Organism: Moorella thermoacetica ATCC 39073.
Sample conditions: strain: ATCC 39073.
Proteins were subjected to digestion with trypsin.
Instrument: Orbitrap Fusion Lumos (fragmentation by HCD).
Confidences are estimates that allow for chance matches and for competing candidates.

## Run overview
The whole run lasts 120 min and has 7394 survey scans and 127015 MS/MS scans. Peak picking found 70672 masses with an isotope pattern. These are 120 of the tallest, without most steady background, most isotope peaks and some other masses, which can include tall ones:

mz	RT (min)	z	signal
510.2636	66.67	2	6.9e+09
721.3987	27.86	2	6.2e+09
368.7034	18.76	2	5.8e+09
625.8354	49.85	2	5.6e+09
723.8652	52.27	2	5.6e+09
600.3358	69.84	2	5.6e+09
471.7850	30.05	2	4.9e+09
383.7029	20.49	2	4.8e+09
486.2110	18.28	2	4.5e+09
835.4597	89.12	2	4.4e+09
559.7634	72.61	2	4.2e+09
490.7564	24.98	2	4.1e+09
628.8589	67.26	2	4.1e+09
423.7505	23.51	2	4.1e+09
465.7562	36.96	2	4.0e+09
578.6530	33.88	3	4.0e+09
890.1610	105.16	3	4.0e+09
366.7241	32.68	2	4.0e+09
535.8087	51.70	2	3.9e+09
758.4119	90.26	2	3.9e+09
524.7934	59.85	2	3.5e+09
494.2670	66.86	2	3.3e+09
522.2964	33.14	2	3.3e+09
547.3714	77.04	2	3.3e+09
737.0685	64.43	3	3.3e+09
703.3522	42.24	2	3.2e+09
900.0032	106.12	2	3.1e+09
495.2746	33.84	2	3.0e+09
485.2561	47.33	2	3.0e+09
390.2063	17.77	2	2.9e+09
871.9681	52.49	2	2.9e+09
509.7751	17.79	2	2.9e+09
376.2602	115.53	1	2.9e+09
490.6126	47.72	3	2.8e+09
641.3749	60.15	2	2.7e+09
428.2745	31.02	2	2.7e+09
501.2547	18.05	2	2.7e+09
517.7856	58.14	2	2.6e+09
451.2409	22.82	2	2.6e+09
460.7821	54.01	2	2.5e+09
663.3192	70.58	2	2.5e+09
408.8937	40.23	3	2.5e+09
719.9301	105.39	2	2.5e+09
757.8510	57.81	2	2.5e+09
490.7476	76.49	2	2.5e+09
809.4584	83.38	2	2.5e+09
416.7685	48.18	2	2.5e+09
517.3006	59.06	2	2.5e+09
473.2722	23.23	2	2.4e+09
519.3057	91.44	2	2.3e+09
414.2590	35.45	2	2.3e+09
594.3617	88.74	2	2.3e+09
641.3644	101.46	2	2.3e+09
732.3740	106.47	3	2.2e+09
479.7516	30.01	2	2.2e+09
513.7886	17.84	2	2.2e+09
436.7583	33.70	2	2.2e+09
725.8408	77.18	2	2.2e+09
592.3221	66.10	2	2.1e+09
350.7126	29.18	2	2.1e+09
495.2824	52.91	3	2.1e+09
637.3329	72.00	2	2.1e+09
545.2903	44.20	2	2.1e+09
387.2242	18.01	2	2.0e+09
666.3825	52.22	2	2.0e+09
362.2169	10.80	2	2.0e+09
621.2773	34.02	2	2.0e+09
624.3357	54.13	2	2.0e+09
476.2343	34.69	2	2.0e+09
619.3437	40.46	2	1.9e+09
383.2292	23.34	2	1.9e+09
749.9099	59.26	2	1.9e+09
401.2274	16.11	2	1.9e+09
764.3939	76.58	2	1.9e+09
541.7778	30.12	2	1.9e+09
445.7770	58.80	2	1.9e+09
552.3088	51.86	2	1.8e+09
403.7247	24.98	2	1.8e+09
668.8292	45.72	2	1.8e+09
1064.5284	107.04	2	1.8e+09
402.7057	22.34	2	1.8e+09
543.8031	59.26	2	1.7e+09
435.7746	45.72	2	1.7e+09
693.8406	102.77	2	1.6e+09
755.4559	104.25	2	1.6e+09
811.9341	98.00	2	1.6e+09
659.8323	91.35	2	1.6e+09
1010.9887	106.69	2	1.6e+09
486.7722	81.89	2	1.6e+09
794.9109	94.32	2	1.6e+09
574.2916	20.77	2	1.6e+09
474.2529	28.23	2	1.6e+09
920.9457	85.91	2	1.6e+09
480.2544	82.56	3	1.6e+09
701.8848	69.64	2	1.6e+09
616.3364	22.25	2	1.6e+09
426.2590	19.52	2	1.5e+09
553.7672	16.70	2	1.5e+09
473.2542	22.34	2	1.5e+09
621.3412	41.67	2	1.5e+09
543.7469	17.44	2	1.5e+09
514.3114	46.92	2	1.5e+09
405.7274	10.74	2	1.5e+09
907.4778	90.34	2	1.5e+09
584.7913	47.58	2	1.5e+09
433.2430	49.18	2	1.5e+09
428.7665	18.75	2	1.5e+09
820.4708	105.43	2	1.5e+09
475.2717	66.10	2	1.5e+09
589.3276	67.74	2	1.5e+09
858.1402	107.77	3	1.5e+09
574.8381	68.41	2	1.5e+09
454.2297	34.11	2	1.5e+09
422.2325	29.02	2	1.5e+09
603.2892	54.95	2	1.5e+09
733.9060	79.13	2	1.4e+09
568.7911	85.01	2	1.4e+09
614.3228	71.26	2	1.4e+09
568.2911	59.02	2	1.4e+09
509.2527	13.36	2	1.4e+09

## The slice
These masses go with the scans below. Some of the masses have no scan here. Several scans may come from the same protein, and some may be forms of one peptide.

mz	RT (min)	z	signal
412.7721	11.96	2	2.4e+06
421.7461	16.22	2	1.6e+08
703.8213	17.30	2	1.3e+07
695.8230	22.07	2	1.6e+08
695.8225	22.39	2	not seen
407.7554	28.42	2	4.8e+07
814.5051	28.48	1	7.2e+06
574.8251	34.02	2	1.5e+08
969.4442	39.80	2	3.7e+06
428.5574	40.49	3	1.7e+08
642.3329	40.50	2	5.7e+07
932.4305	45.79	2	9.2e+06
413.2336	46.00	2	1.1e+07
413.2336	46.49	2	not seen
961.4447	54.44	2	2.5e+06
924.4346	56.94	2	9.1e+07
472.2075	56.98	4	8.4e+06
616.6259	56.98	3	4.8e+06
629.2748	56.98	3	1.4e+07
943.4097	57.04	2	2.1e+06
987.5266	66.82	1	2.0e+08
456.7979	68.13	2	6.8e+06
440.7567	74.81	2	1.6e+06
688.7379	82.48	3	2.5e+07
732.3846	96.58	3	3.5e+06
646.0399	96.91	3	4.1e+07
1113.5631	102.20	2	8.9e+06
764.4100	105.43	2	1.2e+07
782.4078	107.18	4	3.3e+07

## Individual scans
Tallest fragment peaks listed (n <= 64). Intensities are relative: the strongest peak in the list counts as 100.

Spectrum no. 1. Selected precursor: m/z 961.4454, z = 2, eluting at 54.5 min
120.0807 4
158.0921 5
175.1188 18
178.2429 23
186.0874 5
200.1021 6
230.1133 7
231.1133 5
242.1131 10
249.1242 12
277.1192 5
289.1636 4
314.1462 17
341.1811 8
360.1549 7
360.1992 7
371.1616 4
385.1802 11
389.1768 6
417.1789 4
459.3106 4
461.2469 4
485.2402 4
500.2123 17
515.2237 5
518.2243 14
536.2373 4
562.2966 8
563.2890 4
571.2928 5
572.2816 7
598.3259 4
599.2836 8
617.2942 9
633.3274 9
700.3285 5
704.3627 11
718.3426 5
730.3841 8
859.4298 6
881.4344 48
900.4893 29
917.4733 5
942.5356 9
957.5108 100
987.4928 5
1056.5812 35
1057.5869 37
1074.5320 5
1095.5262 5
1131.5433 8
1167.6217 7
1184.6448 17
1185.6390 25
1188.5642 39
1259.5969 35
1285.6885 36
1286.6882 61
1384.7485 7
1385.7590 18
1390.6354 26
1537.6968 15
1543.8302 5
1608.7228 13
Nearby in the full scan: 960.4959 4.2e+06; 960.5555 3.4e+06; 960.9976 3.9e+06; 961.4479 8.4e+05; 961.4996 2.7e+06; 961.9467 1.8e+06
Sequence: NAQAFMAGGSQEAQELNR, 99%
Protein: Cysteine-rich domain-containing protein (Moth_1195, Q2RJ80)
Peaks accounted for:
imm(F)	120.08
a2	158.09
y1	175.12
b2	186.09
y2	289.16
b3	314.15
b4	385.18
b5-NH3	515.22
y6	730.38
y7	859.43
y8	987.49
y9	1074.53
y10	1131.54
y11	1188.56
y12	1259.60
y13	1390.64
y14	1537.70
y15	1608.72
Likely co-fragmented peptide: EFTGTVTQVGPVAATTGQR [z=2] - b2 277.12, y3 360.20, y4 461.25, b5 536.24, y5 562.30, y6 633.33, y9 900.49, y10 957.51, y11 1056.58, y12 1184.64, y13 1285.69, y14 1384.75

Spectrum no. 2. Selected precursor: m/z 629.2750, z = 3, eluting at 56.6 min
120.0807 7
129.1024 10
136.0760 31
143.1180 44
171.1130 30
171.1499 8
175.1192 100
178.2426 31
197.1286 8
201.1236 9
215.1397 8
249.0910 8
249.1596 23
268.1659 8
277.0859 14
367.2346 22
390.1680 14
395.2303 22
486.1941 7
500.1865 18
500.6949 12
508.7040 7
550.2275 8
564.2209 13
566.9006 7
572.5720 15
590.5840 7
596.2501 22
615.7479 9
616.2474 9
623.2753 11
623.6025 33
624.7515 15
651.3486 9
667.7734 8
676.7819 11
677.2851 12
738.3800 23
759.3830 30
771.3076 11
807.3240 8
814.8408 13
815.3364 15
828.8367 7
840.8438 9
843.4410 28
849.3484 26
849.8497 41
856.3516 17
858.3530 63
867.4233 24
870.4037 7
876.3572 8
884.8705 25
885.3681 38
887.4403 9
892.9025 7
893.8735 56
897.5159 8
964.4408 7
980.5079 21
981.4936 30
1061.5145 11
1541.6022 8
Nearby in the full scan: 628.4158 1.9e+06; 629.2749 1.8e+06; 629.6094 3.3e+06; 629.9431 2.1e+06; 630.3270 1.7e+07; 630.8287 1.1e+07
Sequence: VASFESNPEQPQLMDR with a calcium ion in place of two protons (+37.947 Da); the site is not settled, 40%
Protein: Cysteine-rich domain-containing protein (Moth_1195, Q2RJ80), if the peptide is right
Peaks accounted for:
imm(F)	120.08
a2	143.12
b2	171.11
y1	175.12
y14^3	572.57
y15^3	596.25
parent-H2O^3	623.28
parent-NH3^3	623.60
y10-NH3^2	624.75
y11-H2O^2	667.77
y11^2	676.78
y11^2+i	677.29
y6	759.38
y13^2	814.84
y13^2+i	815.34
y14-H2O^2	849.35
y14-NH3^2	849.85
y14^2	858.35
y15-H2O^2	884.87
y15-NH3^2	885.37
y7	887.44
y15^2	893.87

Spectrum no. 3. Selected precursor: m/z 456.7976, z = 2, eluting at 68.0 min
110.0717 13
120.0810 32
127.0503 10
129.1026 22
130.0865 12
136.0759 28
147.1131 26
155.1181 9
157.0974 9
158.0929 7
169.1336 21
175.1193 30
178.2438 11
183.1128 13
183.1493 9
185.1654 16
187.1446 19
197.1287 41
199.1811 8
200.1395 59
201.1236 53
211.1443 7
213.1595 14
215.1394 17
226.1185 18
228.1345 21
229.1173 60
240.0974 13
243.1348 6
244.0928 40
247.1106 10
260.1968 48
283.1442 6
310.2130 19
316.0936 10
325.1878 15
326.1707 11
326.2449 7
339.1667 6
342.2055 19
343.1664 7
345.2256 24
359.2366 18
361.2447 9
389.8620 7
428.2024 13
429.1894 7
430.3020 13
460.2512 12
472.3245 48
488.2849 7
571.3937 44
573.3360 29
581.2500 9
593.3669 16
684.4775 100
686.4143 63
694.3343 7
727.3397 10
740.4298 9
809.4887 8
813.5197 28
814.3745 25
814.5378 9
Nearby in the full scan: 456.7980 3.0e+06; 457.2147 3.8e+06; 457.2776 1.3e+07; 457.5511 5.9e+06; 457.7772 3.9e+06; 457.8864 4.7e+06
Sequence: VELVLLAR, 99%
Protein: LSU ribosomal protein L7AE (Moth_1049, Q2RJM6)
Peaks accounted for:
y1-NH3	158.09
y1	175.12
a2	201.12
b2	229.12
internal-LVL	326.24
b3	342.21
y3	359.24
y4	472.32
y5	571.39
y6	684.48
y7	813.52

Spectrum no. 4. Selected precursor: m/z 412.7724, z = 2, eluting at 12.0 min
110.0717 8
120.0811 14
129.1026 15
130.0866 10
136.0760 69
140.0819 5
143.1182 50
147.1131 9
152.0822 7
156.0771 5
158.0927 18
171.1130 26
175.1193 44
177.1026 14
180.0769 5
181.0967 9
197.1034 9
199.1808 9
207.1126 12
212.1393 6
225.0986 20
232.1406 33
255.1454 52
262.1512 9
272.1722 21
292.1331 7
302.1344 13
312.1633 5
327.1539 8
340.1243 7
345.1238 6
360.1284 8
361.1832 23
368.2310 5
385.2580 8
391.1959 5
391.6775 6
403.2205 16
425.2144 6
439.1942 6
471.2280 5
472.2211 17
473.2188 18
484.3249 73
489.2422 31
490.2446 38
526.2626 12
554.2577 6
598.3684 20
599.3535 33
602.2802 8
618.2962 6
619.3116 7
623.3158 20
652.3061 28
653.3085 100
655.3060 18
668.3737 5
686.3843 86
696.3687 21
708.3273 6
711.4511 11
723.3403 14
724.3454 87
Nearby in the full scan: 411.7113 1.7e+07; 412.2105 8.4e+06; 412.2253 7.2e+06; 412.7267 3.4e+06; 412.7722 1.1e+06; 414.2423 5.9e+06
Sequence: LLTRPPK, 70%; AVGLVPLR, 5%
More than one sequence is compatible with the scan.
Protein: Cysteine-rich domain-containing protein (Moth_1195, Q2RJ80), if the peptide is right
Peaks accounted for (first sequence):
y1-H2O	129.10
y1-NH3	130.09
y1	147.11
a2	199.18
b4	484.32
y5	598.37
y6	711.45

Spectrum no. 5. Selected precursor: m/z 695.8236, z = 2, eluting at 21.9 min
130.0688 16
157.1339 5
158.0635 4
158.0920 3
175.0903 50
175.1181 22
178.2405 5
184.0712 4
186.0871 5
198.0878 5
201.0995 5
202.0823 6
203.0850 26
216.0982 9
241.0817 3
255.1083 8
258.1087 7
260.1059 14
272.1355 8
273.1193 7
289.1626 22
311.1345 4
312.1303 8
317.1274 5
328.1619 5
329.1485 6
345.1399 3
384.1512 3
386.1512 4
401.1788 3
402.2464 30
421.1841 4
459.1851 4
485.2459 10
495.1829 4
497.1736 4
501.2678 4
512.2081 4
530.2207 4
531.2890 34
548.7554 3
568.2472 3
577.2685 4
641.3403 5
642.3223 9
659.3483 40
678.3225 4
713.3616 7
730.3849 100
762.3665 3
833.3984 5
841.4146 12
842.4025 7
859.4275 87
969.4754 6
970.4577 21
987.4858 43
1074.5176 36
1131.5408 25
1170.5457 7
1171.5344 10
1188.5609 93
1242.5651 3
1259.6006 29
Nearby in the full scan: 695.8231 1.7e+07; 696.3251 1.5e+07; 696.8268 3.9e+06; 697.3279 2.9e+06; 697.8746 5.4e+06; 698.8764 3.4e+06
Compared with scan 1, the neutral mass is about 531.24 Da lighter. The peaks in common include that scan's y2, y6, y7, y8, y9, y10, y11 and y12.
Sequence: MAGGSQEAQELNR, 99%
Protein: Cysteine-rich domain-containing protein (Moth_1195, Q2RJ80)
Peaks accounted for:
y1-NH3	158.09
a2	175.09
y1	175.12
internal-GGS-H2O	184.07
internal-AGG	186.09
internal-SQ-H2O	198.09
internal-GGS	202.08
b2	203.09
internal-SQ	216.10
internal-GSQ-H2O	255.11
internal-QE	258.11
b3	260.11
y2-NH3	272.14
internal-GSQ	273.12
y2	289.16
internal-QEA-H2O	311.13
b4	317.13
internal-QEA	329.15
internal-SQE	345.14
b5-H2O	386.15
y3	402.25
y8-H2O^2	485.25
y4	531.29
y5-H2O	641.34
y5-NH3	642.32
y5	659.35
y6-NH3	713.36
y6	730.38
y7-H2O	841.41
y7-NH3	842.40
y7	859.43
y8-H2O	969.48
y8-NH3	970.46
y8	987.49
y9	1074.52
y10	1131.54
y11-H2O	1170.55
y11-NH3	1171.53
y11	1188.56
y12-NH3	1242.57
y12	1259.60

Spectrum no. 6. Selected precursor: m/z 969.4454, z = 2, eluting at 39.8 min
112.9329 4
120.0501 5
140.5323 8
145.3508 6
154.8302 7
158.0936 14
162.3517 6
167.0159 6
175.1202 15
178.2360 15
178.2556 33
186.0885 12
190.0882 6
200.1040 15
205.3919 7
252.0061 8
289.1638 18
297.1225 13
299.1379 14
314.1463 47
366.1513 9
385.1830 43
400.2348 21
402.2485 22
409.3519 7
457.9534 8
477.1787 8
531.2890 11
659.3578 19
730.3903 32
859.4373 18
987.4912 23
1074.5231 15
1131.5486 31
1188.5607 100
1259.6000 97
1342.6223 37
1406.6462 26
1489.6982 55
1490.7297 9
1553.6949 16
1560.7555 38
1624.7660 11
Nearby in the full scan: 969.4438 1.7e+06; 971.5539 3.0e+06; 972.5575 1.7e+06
Compared with scan 1, this peptide measures about 16.00 Da heavier. The peaks in common include that scan's y2, y6, y7, y8, y9, y10, y11 and y12. Moved by the same mass: scan 1's y13 to 1406.65, y14 to 1553.69.
Sequence: NAQAFM(ox)AGGSQEAQELNR, 99%
Protein: Cysteine-rich domain-containing protein (Moth_1195, Q2RJ80)
Peaks accounted for:
a2	158.09
y1	175.12
b2	186.09
internal-AQ	200.10
y2	289.16
b3-NH3	297.12
b3	314.15
internal-AFM(ox)	366.15
b4	385.18
y3	402.25
y4	531.29
y5	659.36
y6	730.39
y7	859.44
y8	987.49
y9	1074.52
y10	1131.55
y11	1188.56
y12	1259.60
y13	1406.65
y14	1553.69
y15-CH4SO	1560.76
y15	1624.77

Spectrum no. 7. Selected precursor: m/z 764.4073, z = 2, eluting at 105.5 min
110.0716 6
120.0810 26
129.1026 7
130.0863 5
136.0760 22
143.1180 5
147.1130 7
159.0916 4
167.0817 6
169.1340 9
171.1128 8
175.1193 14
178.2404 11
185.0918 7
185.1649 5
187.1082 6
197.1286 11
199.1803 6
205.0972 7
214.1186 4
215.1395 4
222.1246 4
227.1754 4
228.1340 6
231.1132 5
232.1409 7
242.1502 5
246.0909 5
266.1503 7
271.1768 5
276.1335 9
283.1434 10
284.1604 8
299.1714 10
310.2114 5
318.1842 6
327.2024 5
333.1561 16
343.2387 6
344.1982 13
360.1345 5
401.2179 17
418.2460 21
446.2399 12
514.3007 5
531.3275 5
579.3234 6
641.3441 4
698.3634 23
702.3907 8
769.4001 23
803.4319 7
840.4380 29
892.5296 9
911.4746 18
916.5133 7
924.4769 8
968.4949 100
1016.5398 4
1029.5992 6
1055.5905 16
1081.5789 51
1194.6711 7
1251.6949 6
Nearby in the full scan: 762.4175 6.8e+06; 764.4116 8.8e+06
Sequence: GAFGLLGAAAGFYVGR at M+1, 90%
Peaks accounted for:
imm(F)	120.08
imm(Y)	136.08
internal-GL-CO	143.12
internal-GL	171.11
y1	175.12
internal-LL-CO	199.18
internal-FG	205.10
internal-AAA	214.12
internal-LL	227.18
y2	232.14
internal-LGA	242.15
b3	276.13
internal-FGL	318.18
b4	333.16
a5	418.25
b5	446.24
y5	641.34
y6	698.36
y7	769.40
y8	840.44
y9	911.47
y10	968.49
y11	1081.58
y12	1194.67
y13	1251.69

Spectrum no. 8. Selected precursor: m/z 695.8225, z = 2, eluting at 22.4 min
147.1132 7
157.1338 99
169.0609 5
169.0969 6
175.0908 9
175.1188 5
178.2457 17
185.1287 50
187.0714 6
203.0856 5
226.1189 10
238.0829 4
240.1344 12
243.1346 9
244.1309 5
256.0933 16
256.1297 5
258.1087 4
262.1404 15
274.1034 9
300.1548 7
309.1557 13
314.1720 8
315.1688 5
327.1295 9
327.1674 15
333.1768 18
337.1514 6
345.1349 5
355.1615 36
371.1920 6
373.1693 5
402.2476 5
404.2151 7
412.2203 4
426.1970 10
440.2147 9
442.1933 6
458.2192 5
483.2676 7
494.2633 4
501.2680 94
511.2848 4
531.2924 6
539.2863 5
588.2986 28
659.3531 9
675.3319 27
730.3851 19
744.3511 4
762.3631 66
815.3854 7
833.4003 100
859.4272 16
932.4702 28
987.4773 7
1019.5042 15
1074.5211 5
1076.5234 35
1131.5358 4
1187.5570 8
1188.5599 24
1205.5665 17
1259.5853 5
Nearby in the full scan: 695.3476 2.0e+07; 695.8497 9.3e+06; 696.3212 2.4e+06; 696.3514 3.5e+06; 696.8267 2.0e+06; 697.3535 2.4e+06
The same precursor as scan 5 and at about the same time. Recurring here: scan 5's y5, y6, y7, y8, y9, y10, y11 and y12.
Sequence: MAGGSQEAQELNR, 90%
Protein: Cysteine-rich domain-containing protein (Moth_1195, Q2RJ80)
Peaks accounted for:
a2	175.09
y1	175.12
b2	203.09
y3	402.25
y4	531.29
y5	659.35
y6	730.39
y7	859.43
y8	987.48
y9	1074.52
y10	1131.54
y11	1188.56
y12	1259.59

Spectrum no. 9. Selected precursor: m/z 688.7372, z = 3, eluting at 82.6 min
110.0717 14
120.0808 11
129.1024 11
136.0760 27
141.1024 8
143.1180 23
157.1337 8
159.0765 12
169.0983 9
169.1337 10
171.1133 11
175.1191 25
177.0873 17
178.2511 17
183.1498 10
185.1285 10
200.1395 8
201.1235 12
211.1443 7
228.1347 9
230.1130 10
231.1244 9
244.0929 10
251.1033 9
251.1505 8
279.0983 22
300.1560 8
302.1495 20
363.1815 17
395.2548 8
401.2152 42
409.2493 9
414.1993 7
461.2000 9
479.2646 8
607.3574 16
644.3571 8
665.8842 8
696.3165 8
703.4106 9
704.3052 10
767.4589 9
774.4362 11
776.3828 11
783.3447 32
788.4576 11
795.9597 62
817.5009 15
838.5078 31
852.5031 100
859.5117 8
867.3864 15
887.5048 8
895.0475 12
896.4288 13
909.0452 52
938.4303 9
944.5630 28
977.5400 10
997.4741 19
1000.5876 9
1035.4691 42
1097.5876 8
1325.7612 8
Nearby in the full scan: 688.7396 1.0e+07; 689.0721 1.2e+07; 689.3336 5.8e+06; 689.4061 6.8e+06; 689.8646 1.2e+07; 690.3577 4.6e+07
Sequence: KHLIDPLPLLHQQGLLAAS, 90%
Protein: Cysteine-rich domain-containing protein (Moth_1195, Q2RJ80)
Peaks accounted for:
imm(H)	110.07
y2-H2O	159.08
y2	177.09
y3-H2O	230.11
b7^2	409.25
internal-HLID	479.26
b5	607.36
b14^2	795.96
b7	817.50
b15^2	852.50
b16^2	909.05
b17^2	944.56

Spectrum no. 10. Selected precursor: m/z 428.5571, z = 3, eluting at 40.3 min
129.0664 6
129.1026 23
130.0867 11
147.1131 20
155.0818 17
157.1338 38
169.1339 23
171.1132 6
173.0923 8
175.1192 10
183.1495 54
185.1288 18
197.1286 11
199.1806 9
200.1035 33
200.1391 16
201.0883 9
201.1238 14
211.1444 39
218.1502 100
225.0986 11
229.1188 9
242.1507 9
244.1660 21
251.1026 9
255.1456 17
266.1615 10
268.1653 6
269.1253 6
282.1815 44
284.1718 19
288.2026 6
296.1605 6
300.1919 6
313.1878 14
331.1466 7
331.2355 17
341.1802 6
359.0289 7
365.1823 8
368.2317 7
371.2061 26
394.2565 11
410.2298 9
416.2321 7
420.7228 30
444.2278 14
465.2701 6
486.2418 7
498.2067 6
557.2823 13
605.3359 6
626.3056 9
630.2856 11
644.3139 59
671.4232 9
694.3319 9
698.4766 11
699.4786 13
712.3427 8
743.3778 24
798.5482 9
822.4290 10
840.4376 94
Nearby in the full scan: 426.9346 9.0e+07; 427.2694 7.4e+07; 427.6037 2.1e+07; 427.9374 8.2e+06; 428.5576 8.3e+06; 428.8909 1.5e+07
Sequence: LAGAMPVSWSHK, 99%
Protein: Cysteine-rich domain-containing protein (Moth_1195, Q2RJ80)
Peaks accounted for:
y1-H2O	129.10
y1-NH3	130.09
y1	147.11
a2	157.13
b2	185.13
internal-AGA	200.10
b3	242.15
y2-H2O	266.16
y2	284.17
b4	313.19
internal-AGAM	331.15
y3	371.21
a5	416.23
y7^2	420.72
b5	444.23
y8^2	486.24
internal-SWSH	498.21
y4	557.28
y5-H2O	626.31
y5	644.31
internal-PVSWSH	694.33
y6	743.38
y7-H2O	822.43
y7	840.44

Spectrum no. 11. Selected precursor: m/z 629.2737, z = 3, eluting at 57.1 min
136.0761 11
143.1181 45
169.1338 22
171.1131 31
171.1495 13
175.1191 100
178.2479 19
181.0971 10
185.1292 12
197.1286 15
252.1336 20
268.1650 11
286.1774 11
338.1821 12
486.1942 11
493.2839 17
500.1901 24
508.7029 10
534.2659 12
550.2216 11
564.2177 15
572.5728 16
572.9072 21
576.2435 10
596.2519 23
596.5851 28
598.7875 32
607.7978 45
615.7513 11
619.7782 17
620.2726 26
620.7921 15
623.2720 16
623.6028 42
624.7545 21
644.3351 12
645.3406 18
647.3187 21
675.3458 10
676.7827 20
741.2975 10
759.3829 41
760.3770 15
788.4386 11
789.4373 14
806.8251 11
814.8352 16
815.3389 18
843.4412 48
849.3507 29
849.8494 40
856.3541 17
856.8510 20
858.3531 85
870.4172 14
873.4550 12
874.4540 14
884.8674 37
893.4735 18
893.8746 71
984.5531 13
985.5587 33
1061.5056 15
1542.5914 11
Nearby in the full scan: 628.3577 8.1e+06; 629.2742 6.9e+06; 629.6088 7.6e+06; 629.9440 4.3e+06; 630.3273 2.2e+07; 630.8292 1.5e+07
Sequence: VASFESNPEQPQLMDR and a calcium ion in place of two protons (+37.947 Da), position not fixed by the fragments, 90%
Protein: Cysteine-rich domain-containing protein (Moth_1195, Q2RJ80)
Peaks accounted for:
a2	143.12
b2	171.11
y1	175.12
y14^3	572.57
y14^3+i	572.91
y9^2	576.24
y15^3	596.25
y15^3+i	596.59
parent-H2O^3	623.27
parent-NH3^3	623.60
y10-NH3^2	624.75
y11^2	676.78
y12^2	741.30
y6	759.38
y13^2	814.84
y13^2+i	815.34
y14-H2O^2	849.35
y14-NH3^2	849.85
y14^2	858.35
y7-NH3	870.42
y15-H2O^2	884.87
y15^2	893.87

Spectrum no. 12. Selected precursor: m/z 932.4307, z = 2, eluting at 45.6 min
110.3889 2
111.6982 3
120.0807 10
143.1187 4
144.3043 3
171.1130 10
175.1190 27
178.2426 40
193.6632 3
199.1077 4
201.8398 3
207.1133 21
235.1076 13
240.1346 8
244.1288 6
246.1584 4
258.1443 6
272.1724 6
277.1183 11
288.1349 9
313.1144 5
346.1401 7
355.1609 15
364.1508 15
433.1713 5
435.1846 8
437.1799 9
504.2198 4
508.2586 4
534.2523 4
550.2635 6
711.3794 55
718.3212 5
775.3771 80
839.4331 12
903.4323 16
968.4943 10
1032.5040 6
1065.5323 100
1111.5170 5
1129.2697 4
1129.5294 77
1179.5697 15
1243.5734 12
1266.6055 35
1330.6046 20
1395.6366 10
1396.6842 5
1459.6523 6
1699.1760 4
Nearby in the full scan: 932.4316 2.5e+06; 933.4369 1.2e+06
Sequence: VASFESNPEQPQLM(ox)DR, 99%
Protein: Cysteine-rich domain-containing protein (Moth_1195, Q2RJ80)
Peaks accounted for:
imm(F)	120.08
a2	143.12
b2	171.11
y1	175.12
b3-H2O	240.13
b3	258.14
internal-SFE-H2O	346.14
internal-PEQ	355.16
internal-SFE	364.15
internal-ASFE	435.18
y3	437.18
b5	534.25
y4	550.26
y6-CH4SO	711.38
y6	775.38
y7-CH4SO	839.43
y7	903.43
y9-CH4SO	1065.53
y9-H2O	1111.52
y9	1129.53
y10-CH4SO	1179.57
y10	1243.57
y11-CH4SO	1266.61
y11	1330.60
y12	1459.65

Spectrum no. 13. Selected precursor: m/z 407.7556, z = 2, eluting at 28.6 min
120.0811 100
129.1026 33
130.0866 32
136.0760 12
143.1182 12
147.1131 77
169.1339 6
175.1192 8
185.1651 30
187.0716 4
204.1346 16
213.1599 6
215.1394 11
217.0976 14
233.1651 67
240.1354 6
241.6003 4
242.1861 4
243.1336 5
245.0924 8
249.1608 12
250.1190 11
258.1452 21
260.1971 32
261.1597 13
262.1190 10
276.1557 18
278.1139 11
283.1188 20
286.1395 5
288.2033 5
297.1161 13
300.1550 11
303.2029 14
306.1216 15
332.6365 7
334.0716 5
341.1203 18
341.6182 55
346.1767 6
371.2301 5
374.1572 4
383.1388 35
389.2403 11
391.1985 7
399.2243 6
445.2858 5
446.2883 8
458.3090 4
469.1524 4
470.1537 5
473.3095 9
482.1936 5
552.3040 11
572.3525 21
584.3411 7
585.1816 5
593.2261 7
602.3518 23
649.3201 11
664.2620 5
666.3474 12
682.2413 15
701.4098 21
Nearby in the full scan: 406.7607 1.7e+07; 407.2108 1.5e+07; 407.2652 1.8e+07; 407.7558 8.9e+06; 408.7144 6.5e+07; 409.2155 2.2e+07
Sequence: IVEGLVGK, 99%
Protein: Cysteine-rich domain-containing protein (Moth_1195, Q2RJ80)
Peaks accounted for:
y1-H2O	129.10
y1-NH3	130.09
y1	147.11
a2	185.17
y2	204.13
b2	213.16
internal-VEG	286.14
internal-EGL	300.16
y3	303.20
a4	371.23
b4	399.22
y5	473.31
y6-H2O	584.34
y6	602.35

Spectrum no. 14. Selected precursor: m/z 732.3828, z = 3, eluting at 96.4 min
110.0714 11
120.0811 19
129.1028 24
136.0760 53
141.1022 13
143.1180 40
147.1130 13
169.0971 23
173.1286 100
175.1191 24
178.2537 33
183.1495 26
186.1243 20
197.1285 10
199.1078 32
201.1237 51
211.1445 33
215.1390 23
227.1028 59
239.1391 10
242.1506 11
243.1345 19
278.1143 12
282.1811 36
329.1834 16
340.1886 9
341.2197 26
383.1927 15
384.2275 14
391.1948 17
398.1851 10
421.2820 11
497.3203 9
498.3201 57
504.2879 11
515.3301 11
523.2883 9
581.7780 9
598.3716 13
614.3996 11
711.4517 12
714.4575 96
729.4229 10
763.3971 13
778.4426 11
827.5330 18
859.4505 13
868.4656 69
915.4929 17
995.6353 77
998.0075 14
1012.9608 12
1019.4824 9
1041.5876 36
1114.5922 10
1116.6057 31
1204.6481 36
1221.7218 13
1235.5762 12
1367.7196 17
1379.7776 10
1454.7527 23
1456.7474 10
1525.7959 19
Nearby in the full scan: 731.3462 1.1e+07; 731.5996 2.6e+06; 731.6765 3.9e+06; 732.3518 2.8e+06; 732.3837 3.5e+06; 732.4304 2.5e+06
Sequence: SLAGMPLASYYGC(cam)LLTRPPK, 99%
Protein: Cysteine-rich domain-containing protein (Moth_1195, Q2RJ80)
Peaks accounted for:
y1-H2O	129.10
imm(Y)	136.08
y1	147.11
a2	173.13
b2	201.12
internal-LAG	242.15
internal-PLA	282.18
b4	329.18
y3	341.22
y4	497.32
y5	598.37
y6	711.45
y13^2	763.40
y15-H2O^2	859.45
y15^2	868.47
y18^2	998.01
y9	1041.59
y10	1204.65
y11	1367.72
y12	1454.75
y13	1525.80
Likely co-fragmented peptide: LEPEPALPPLIFK [z=2] - b2 243.13, b3 340.19, y6 714.46, y9 995.64, y11 1221.72

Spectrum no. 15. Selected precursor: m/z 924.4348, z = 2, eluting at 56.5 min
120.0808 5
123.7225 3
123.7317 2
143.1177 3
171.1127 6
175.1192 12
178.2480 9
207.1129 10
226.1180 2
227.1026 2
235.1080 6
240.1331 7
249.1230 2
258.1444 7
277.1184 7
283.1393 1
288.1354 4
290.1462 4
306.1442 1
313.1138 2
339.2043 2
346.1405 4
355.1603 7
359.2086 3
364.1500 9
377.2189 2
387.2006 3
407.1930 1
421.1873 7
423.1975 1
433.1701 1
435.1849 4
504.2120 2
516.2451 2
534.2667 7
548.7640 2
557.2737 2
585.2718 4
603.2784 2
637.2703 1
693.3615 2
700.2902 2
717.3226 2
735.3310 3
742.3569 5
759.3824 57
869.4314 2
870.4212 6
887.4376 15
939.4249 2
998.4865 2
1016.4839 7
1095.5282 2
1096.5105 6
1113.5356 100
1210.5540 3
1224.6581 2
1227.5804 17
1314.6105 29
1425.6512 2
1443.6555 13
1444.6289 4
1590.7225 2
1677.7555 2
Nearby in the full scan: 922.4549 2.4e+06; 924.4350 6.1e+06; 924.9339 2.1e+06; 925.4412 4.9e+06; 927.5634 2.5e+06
Relative to scan 12, the neutral mass is about 15.99 Da lighter. Recurring here: scan 12's b2, b3 and y1. Shifted by that mass: that scan's y3 to 421.19, y4 to 534.27, y6 to 759.38, y7 to 887.44, y9 to 1113.54.
Sequence: VASFESNPEQPQLMDR, 99%
Protein: Cysteine-rich domain-containing protein (Moth_1195, Q2RJ80)
Peaks accounted for:
imm(F)	120.08
a2	143.12
b2	171.11
y1	175.12
internal-SF-CO	207.11
internal-QP	226.12
internal-PE	227.10
internal-SF	235.11
b3-H2O	240.13
internal-FE-CO	249.12
b3	258.14
internal-FE	277.12
internal-ASF-H2O	288.14
y2	290.15
internal-ASF	306.14
internal-PQL	339.20
internal-SFE-H2O	346.14
internal-PEQ	355.16
internal-SFE	364.15
b4-H2O	387.20
y3	421.19
internal-ASFE	435.18
b5-H2O	516.25
y4	534.27
y9-NH3^2	548.76
y9^2	557.27
internal-PQLMD	585.27
b6-H2O	603.28
internal-PEQPQL	693.36
b7-H2O	717.32
b7	735.33
y6-NH3	742.36
y6	759.38
y7-H2O	869.43
y7-NH3	870.42
y7	887.44
y8	1016.48
y9-H2O	1095.53
y9-NH3	1096.51
y9	1113.54
y10-NH3	1210.55
y10	1227.58
y12-H2O	1425.65
y12	1443.66
y13	1590.72
y14	1677.76

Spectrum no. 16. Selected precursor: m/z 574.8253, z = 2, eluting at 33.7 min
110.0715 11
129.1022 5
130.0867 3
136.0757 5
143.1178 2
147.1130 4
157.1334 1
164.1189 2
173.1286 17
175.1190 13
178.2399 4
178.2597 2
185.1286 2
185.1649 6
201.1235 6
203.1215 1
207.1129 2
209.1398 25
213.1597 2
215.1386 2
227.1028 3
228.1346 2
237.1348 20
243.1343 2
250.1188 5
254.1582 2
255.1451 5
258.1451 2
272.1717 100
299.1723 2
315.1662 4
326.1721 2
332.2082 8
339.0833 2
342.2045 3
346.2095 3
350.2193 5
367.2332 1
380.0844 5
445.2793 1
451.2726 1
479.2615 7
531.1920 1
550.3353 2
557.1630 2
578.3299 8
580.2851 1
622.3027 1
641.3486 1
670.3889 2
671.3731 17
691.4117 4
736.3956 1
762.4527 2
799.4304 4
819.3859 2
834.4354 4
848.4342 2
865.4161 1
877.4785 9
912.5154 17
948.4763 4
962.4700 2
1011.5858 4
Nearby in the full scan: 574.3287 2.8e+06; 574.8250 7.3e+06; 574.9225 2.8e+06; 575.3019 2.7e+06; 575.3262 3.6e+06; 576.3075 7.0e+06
Sequence: HVIEVLADPR, 99%
Protein: Cysteine-rich domain-containing protein (Moth_1195, Q2RJ80)
Peaks accounted for:
imm(H)	110.07
internal-LA-CO	157.13
y1	175.12
internal-LA	185.13
internal-VI-CO	185.16
a2	209.14
internal-VI	213.16
internal-IE-CO	215.14
b2	237.13
internal-IE	243.13
y2-NH3	255.15
y2	272.17
b3-H2O	332.21
internal-VIE	342.20
b6^2	346.21
b3	350.22
b4	479.26
a5	550.34
b5	578.33
y6	670.39
b6	691.41
b7	762.45
y7	799.43
b8	877.48
y8	912.52
y9	1011.59

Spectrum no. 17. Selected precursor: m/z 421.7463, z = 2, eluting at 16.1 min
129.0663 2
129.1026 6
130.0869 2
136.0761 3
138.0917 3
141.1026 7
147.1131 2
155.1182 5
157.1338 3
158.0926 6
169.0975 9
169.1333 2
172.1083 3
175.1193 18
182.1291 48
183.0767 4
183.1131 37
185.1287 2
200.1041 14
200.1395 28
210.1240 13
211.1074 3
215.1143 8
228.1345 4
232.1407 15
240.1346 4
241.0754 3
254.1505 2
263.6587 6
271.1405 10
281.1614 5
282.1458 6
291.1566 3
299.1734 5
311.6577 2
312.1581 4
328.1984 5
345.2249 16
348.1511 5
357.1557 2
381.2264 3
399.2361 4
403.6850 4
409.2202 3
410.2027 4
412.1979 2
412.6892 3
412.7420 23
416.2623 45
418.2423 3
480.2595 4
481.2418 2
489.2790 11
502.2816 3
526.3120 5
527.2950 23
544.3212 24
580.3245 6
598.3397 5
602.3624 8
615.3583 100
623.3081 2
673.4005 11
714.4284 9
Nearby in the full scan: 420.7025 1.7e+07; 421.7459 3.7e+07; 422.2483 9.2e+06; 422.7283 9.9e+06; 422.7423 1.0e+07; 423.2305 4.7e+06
Sequence: QVAQALGR, 99%
Protein: Cysteine-rich domain-containing protein (Moth_1195, Q2RJ80)
Peaks accounted for:
internal-AL-CO	157.13
y1-NH3	158.09
internal-AQ-CO	172.11
y1	175.12
internal-AL	185.13
internal-AQ	200.10
a2	200.14
b2-H2O	210.12
b2-NH3	211.11
y2-NH3	215.11
b2	228.13
y2	232.14
internal-AQA	271.14
b3-H2O	281.16
b3-NH3	282.15
b3	299.17
y3-NH3	328.20
y3	345.22
y4-NH3	399.24
b4-H2O	409.22
b4-NH3	410.20
parent-H2O^2	412.74
y4	416.26
b5-H2O	480.26
b5-NH3	481.24
y5-NH3	527.30
y5	544.32
y6	615.36
y7	714.43

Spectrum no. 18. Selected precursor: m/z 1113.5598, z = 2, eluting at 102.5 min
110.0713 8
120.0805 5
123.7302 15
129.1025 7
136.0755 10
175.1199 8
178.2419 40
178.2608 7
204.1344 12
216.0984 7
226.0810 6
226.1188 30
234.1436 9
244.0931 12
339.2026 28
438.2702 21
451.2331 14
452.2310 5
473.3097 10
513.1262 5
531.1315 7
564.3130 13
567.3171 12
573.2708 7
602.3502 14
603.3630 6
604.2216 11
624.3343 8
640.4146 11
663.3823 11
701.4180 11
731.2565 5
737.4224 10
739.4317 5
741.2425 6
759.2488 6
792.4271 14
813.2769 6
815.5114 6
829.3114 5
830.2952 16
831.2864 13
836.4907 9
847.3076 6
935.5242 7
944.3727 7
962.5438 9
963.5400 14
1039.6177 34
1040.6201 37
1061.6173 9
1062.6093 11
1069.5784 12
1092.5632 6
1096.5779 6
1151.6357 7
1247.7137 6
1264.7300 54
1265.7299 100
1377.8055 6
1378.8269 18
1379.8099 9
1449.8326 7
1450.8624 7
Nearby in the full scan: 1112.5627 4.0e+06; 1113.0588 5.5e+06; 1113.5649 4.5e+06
Against scan 13, the neutral mass is about 1411.61 Da heavier. Shared peaks include scan 13's y2, y5 and y6.
Sequence: EC(cam)C(cam)GASLAIPQPQIVEGLVGK, 85%
Protein: Cysteine-rich domain-containing protein (Moth_1195, Q2RJ80)
Peaks accounted for:
y1-H2O	129.10
y2	204.13
y5	473.31
y6	602.35
y7	701.42
y10	1039.62
y10+i	1040.62
y12-NH3	1247.71
y12	1264.73
y13	1377.81

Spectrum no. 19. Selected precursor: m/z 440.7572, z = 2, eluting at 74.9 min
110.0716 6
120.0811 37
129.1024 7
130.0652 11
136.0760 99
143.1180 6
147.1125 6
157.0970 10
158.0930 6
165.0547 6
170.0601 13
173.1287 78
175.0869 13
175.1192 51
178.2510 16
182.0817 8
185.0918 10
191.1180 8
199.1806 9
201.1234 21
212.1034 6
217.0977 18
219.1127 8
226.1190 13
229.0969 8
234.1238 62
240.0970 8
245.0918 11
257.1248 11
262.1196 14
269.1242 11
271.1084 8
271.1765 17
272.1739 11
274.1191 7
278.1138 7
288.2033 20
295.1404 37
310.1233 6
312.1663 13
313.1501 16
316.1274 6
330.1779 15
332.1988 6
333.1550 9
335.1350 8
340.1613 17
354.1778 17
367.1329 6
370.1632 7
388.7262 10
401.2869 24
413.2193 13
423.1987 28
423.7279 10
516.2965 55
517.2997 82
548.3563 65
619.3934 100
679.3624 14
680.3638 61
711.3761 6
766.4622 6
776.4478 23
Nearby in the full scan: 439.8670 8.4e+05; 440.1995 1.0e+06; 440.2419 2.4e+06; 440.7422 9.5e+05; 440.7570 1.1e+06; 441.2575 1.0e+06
Sequence: NFAFIIR, 99%
Protein: LSU ribosomal protein L7AE (Moth_1049, Q2RJM6)
Peaks accounted for:
imm(F)	120.08
y1-NH3	158.09
y1	175.12
a2	234.12
b2-NH3	245.09
b2	262.12
y2-NH3	271.18
y2	288.20
b3-NH3	316.13
internal-AFI	332.20
b3	333.16
y3	401.29
y4	548.36
y5	619.39
y6	766.46

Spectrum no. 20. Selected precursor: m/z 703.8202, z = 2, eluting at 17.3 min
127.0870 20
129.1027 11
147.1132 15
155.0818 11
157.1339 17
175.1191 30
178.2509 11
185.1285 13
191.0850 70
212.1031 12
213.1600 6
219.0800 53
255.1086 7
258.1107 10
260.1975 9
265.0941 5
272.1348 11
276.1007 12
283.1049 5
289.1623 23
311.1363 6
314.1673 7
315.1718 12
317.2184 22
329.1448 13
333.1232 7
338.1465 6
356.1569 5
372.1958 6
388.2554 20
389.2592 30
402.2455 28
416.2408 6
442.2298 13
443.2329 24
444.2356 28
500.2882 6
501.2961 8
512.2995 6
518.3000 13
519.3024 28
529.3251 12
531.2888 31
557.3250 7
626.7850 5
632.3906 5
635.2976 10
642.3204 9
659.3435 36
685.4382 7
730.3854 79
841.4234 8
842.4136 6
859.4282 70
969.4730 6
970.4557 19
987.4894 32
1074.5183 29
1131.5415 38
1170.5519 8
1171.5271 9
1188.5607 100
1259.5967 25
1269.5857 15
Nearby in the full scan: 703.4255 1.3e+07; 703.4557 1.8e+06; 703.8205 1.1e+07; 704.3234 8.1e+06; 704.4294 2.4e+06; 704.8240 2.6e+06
Relative to scan 5, the neutral mass is about 15.99 Da heavier. Recurring here: that scan's y5, y6, y7, y8, y9, y10, y11 and y12. Moved by the same mass: that scan's b2 to 219.08, b3 to 276.10, b4 to 333.12.
Sequence: M(ox)AGGSQEAQELNR, 99%
Protein: Cysteine-rich domain-containing protein (Moth_1195, Q2RJ80)
Peaks accounted for:
b2-CH4SO	155.08
y1	175.12
a2	191.09
b3-CH4SO	212.10
b2	219.08
internal-QE	258.11
y2-NH3	272.13
b3	276.10
y2	289.16
internal-QEA-H2O	311.14
internal-QEA	329.14
b4	333.12
b5-CH4SO	356.16
y3	402.25
internal-AQEL	442.23
y4	531.29
y5-NH3	642.32
y5	659.34
y6	730.39
y7-H2O	841.42
y7	859.43
y8-H2O	969.47
y8-NH3	970.46
y8	987.49
y9	1074.52
y10	1131.54
y11-H2O	1170.55
y11-NH3	1171.53
y11	1188.56
y12	1259.60

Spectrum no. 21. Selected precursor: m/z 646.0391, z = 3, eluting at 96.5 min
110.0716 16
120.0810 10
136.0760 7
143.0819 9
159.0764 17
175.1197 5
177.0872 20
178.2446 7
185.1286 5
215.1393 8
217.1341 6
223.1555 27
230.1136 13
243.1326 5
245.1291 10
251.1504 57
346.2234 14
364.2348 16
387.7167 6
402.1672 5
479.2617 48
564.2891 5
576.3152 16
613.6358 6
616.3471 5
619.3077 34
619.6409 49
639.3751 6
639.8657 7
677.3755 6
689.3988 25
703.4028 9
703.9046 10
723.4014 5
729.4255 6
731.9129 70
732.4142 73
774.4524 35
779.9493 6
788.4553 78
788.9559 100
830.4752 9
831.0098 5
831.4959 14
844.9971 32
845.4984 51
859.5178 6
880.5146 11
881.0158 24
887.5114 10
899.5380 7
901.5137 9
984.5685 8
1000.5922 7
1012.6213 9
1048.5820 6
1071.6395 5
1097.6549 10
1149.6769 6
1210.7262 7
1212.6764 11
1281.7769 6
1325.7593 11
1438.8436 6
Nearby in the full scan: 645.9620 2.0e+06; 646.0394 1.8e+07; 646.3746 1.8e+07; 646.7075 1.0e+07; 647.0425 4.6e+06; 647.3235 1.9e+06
Relative to scan 9, this peptide measures about 128.09 Da lighter. The peaks in common include scan 9's y2. Shifted by that mass, divided by the ion's charge: that scan's b5 to 479.26 (b4 here), b7 to 689.40 (b6 here), b14^2 to 731.91 (b13^2 here), b15^2 to 788.46 (b14^2 here), b16^2 to 845.00 (b15^2 here).
Sequence: HLIDPLPLLHQQGLLAAS, 99%
Protein: Cysteine-rich domain-containing protein (Moth_1195, Q2RJ80)
Peaks accounted for:
imm(H)	110.07
internal-AA	143.08
y2-H2O	159.08
y2	177.09
internal-LA	185.13
a2	223.16
y3-H2O	230.11
b2	251.15
b3-H2O	346.22
b3	364.23
b4	479.26
b5	576.32
b11^2	639.38
b6	689.40
b12^2	703.40
b12^2+i	703.90
b13-NH3^2	723.40
y14^2	729.43
b13^2	731.91
b13^2+i	732.41
b14-NH3^2	779.95
b14^2	788.46
b14^2+i	788.96
b15^2	845.00
b15^2+i	845.50
b16^2	880.51
b8	899.54
b9	1012.62
b10	1149.68

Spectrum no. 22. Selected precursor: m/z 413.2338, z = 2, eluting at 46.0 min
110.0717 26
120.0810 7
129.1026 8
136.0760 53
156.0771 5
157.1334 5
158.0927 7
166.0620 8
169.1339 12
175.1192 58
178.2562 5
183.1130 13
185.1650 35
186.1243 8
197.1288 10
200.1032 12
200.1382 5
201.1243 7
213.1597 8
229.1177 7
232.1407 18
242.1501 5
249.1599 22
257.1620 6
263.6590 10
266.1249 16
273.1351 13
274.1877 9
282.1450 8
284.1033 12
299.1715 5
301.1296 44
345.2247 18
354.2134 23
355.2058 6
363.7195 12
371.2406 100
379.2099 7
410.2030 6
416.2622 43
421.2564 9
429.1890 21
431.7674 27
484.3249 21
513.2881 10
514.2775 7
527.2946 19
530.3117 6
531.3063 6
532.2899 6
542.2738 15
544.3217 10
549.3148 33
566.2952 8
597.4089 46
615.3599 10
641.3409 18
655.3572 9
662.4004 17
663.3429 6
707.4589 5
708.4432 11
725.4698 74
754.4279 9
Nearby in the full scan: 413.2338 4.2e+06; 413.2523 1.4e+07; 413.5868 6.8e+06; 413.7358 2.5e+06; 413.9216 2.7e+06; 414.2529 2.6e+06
Compared with scan 17, the neutral mass is about 17.03 Da lighter. Recurring here: scan 17's y1, y2, y3, y4, y5 and y6. Shifted by that mass: scan 17's b3 to 282.15.
Sequence: (pyro)-QVAQALGR, 99%
Protein: Cysteine-rich domain-containing protein (Moth_1195, Q2RJ80)
Peaks accounted for:
y1-NH3	158.09
y1	175.12
a2	183.11
y2	232.14
b3	282.15
y3	345.22
b4	410.20
y4	416.26
y5-NH3	527.29
y5	544.32
y6	615.36
Likely co-fragmented peptide: VLYHQLIPVR [z=3] - b2 213.16, y2 274.19, y3 371.24, y4 484.32, y5 597.41, b5 641.34, y6 725.47, b6 754.43

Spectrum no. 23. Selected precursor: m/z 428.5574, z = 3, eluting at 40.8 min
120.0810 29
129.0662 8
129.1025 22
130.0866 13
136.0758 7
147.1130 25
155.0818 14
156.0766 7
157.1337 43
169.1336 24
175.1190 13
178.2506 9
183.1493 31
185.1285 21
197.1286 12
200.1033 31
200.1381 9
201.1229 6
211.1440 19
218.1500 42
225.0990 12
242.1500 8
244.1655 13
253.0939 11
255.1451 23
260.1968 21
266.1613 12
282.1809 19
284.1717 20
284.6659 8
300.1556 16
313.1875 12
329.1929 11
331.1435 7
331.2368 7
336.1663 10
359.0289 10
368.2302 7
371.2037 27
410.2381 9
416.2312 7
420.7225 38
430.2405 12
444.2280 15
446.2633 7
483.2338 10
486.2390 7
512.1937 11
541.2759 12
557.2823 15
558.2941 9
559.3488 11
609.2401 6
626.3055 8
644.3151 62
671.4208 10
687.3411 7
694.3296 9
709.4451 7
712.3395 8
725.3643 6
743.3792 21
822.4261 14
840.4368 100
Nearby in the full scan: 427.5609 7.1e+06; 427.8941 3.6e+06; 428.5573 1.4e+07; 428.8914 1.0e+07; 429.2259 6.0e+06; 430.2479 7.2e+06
Same precursor as scan 10. The peaks in common include scan 10's y2, y3, y4, y5, y6, y7, y7^2 and y8^2.
Sequence: LAGAMPVSWSHK, 99%
Protein: Cysteine-rich domain-containing protein (Moth_1195, Q2RJ80)
Peaks accounted for:
internal-AG	129.07
y1-H2O	129.10
y1-NH3	130.09
y1	147.11
a2	157.13
internal-PV-CO	169.13
b2	185.13
internal-PV	197.13
internal-AGA	200.10
internal-SH	225.10
b3	242.15
y2-H2O	266.16
y2	284.17
b4	313.19
internal-AGAM	331.14
y3	371.20
a5	416.23
y7^2	420.72
b5	444.23
y8^2	486.24
b6	541.28
y4	557.28
y5-H2O	626.31
y5	644.32
internal-PVSWSH	694.33
y6	743.38
y7-H2O	822.43
y7	840.44

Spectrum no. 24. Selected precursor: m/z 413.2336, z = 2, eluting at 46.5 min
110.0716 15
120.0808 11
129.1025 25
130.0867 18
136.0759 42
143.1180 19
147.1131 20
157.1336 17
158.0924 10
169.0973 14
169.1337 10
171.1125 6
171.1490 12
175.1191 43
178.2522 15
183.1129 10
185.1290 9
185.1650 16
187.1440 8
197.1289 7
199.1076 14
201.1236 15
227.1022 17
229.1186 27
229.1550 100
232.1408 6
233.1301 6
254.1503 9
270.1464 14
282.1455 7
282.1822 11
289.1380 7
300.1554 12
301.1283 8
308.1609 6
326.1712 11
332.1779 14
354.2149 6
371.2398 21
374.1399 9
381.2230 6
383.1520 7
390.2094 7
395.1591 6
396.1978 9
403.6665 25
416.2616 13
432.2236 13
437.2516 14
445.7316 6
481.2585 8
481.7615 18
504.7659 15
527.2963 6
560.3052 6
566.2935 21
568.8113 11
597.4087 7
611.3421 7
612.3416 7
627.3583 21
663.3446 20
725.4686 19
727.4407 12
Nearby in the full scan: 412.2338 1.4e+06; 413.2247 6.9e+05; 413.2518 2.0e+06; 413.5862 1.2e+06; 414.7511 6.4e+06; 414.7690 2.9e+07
The same precursor as scan 22. Shared peaks include scan 22's b3, y1, y2 and y4.
Sequence: (pyro)-QVAQALGR, 90%
Protein: Cysteine-rich domain-containing protein (Moth_1195, Q2RJ80)
Peaks accounted for:
y1-NH3	158.09
y1	175.12
a2	183.11
y2	232.14
a3	254.15
b3	282.15
y4	416.26
y5-NH3	527.30

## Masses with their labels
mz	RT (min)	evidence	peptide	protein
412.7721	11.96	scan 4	LLTRPPK (uncertain)	Cysteine-rich domain-containing protein (Q2RJ80), if the peptide is right
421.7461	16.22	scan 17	QVAQALGR	Cysteine-rich domain-containing protein (Q2RJ80)
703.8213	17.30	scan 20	M(ox)AGGSQEAQELNR	Cysteine-rich domain-containing protein (Q2RJ80)
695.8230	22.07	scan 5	MAGGSQEAQELNR	Cysteine-rich domain-containing protein (Q2RJ80)
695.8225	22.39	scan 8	MAGGSQEAQELNR	Cysteine-rich domain-containing protein (Q2RJ80)
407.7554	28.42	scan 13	IVEGLVGK	Cysteine-rich domain-containing protein (Q2RJ80)
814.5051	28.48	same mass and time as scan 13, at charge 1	IVEGLVGK	Cysteine-rich domain-containing protein (Q2RJ80)
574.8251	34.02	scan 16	HVIEVLADPR	Cysteine-rich domain-containing protein (Q2RJ80)
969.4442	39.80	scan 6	NAQAFM(ox)AGGSQEAQELNR	Cysteine-rich domain-containing protein (Q2RJ80)
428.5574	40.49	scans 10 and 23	LAGAMPVSWSHK	Cysteine-rich domain-containing protein (Q2RJ80)
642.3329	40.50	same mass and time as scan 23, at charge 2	LAGAMPVSWSHK	Cysteine-rich domain-containing protein (Q2RJ80)
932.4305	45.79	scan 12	VASFESNPEQPQLM(ox)DR	Cysteine-rich domain-containing protein (Q2RJ80)
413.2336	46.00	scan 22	(pyro)-QVAQALGR	Cysteine-rich domain-containing protein (Q2RJ80)
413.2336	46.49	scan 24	(pyro)-QVAQALGR	Cysteine-rich domain-containing protein (Q2RJ80)
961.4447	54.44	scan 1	NAQAFMAGGSQEAQELNR	Cysteine-rich domain-containing protein (Q2RJ80)
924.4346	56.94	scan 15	VASFESNPEQPQLMDR	Cysteine-rich domain-containing protein (Q2RJ80)
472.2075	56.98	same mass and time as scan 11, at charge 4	VASFESNPEQPQLMDR with a calcium ion in place of two protons (+37.947 Da); the site is not settled	Cysteine-rich domain-containing protein (Q2RJ80)
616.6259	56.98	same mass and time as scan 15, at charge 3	VASFESNPEQPQLMDR	Cysteine-rich domain-containing protein (Q2RJ80)
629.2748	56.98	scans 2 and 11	VASFESNPEQPQLMDR plus a calcium ion in place of two protons (+37.947 Da), site not determined	Cysteine-rich domain-containing protein (Q2RJ80)
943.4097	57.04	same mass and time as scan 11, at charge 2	VASFESNPEQPQLMDR, carrying a calcium ion in place of two protons (+37.947 Da) at an undetermined site	Cysteine-rich domain-containing protein (Q2RJ80)
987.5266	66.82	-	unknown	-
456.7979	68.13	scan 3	VELVLLAR	LSU ribosomal protein L7AE (Q2RJM6)
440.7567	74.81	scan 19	NFAFIIR	LSU ribosomal protein L7AE (Q2RJM6)
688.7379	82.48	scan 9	KHLIDPLPLLHQQGLLAAS	Cysteine-rich domain-containing protein (Q2RJ80)
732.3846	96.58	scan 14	SLAGMPLASYYGC(cam)LLTRPPK	Cysteine-rich domain-containing protein (Q2RJ80)
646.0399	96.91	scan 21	HLIDPLPLLHQQGLLAAS	Cysteine-rich domain-containing protein (Q2RJ80)
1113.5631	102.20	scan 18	EC(cam)C(cam)GASLAIPQPQIVEGLVGK	Cysteine-rich domain-containing protein (Q2RJ80)
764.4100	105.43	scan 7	GAFGLLGAAAGFYVGR at M+1	-
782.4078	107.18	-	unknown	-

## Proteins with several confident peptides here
- Scans 1, 5, 6, 8, 9, 10, 11, 12, 13, 14, 15, 16, 17, 18, 20, 21, 22, 23 and 24: 11 peptides of Cysteine-rich domain-containing protein (Moth_1195, Q2RJ80). These scans cover residues 86-111, 121-130, 142-177, 181-192, 194-214 and 272-290 of its 290 residues. Scans 2 and 4 may belong here too.
- Scans 3 and 19: 2 peptides of LSU ribosomal protein L7AE (Moth_1049, Q2RJM6). These scans cover residues 33-40 and 88-94 of its 102 residues.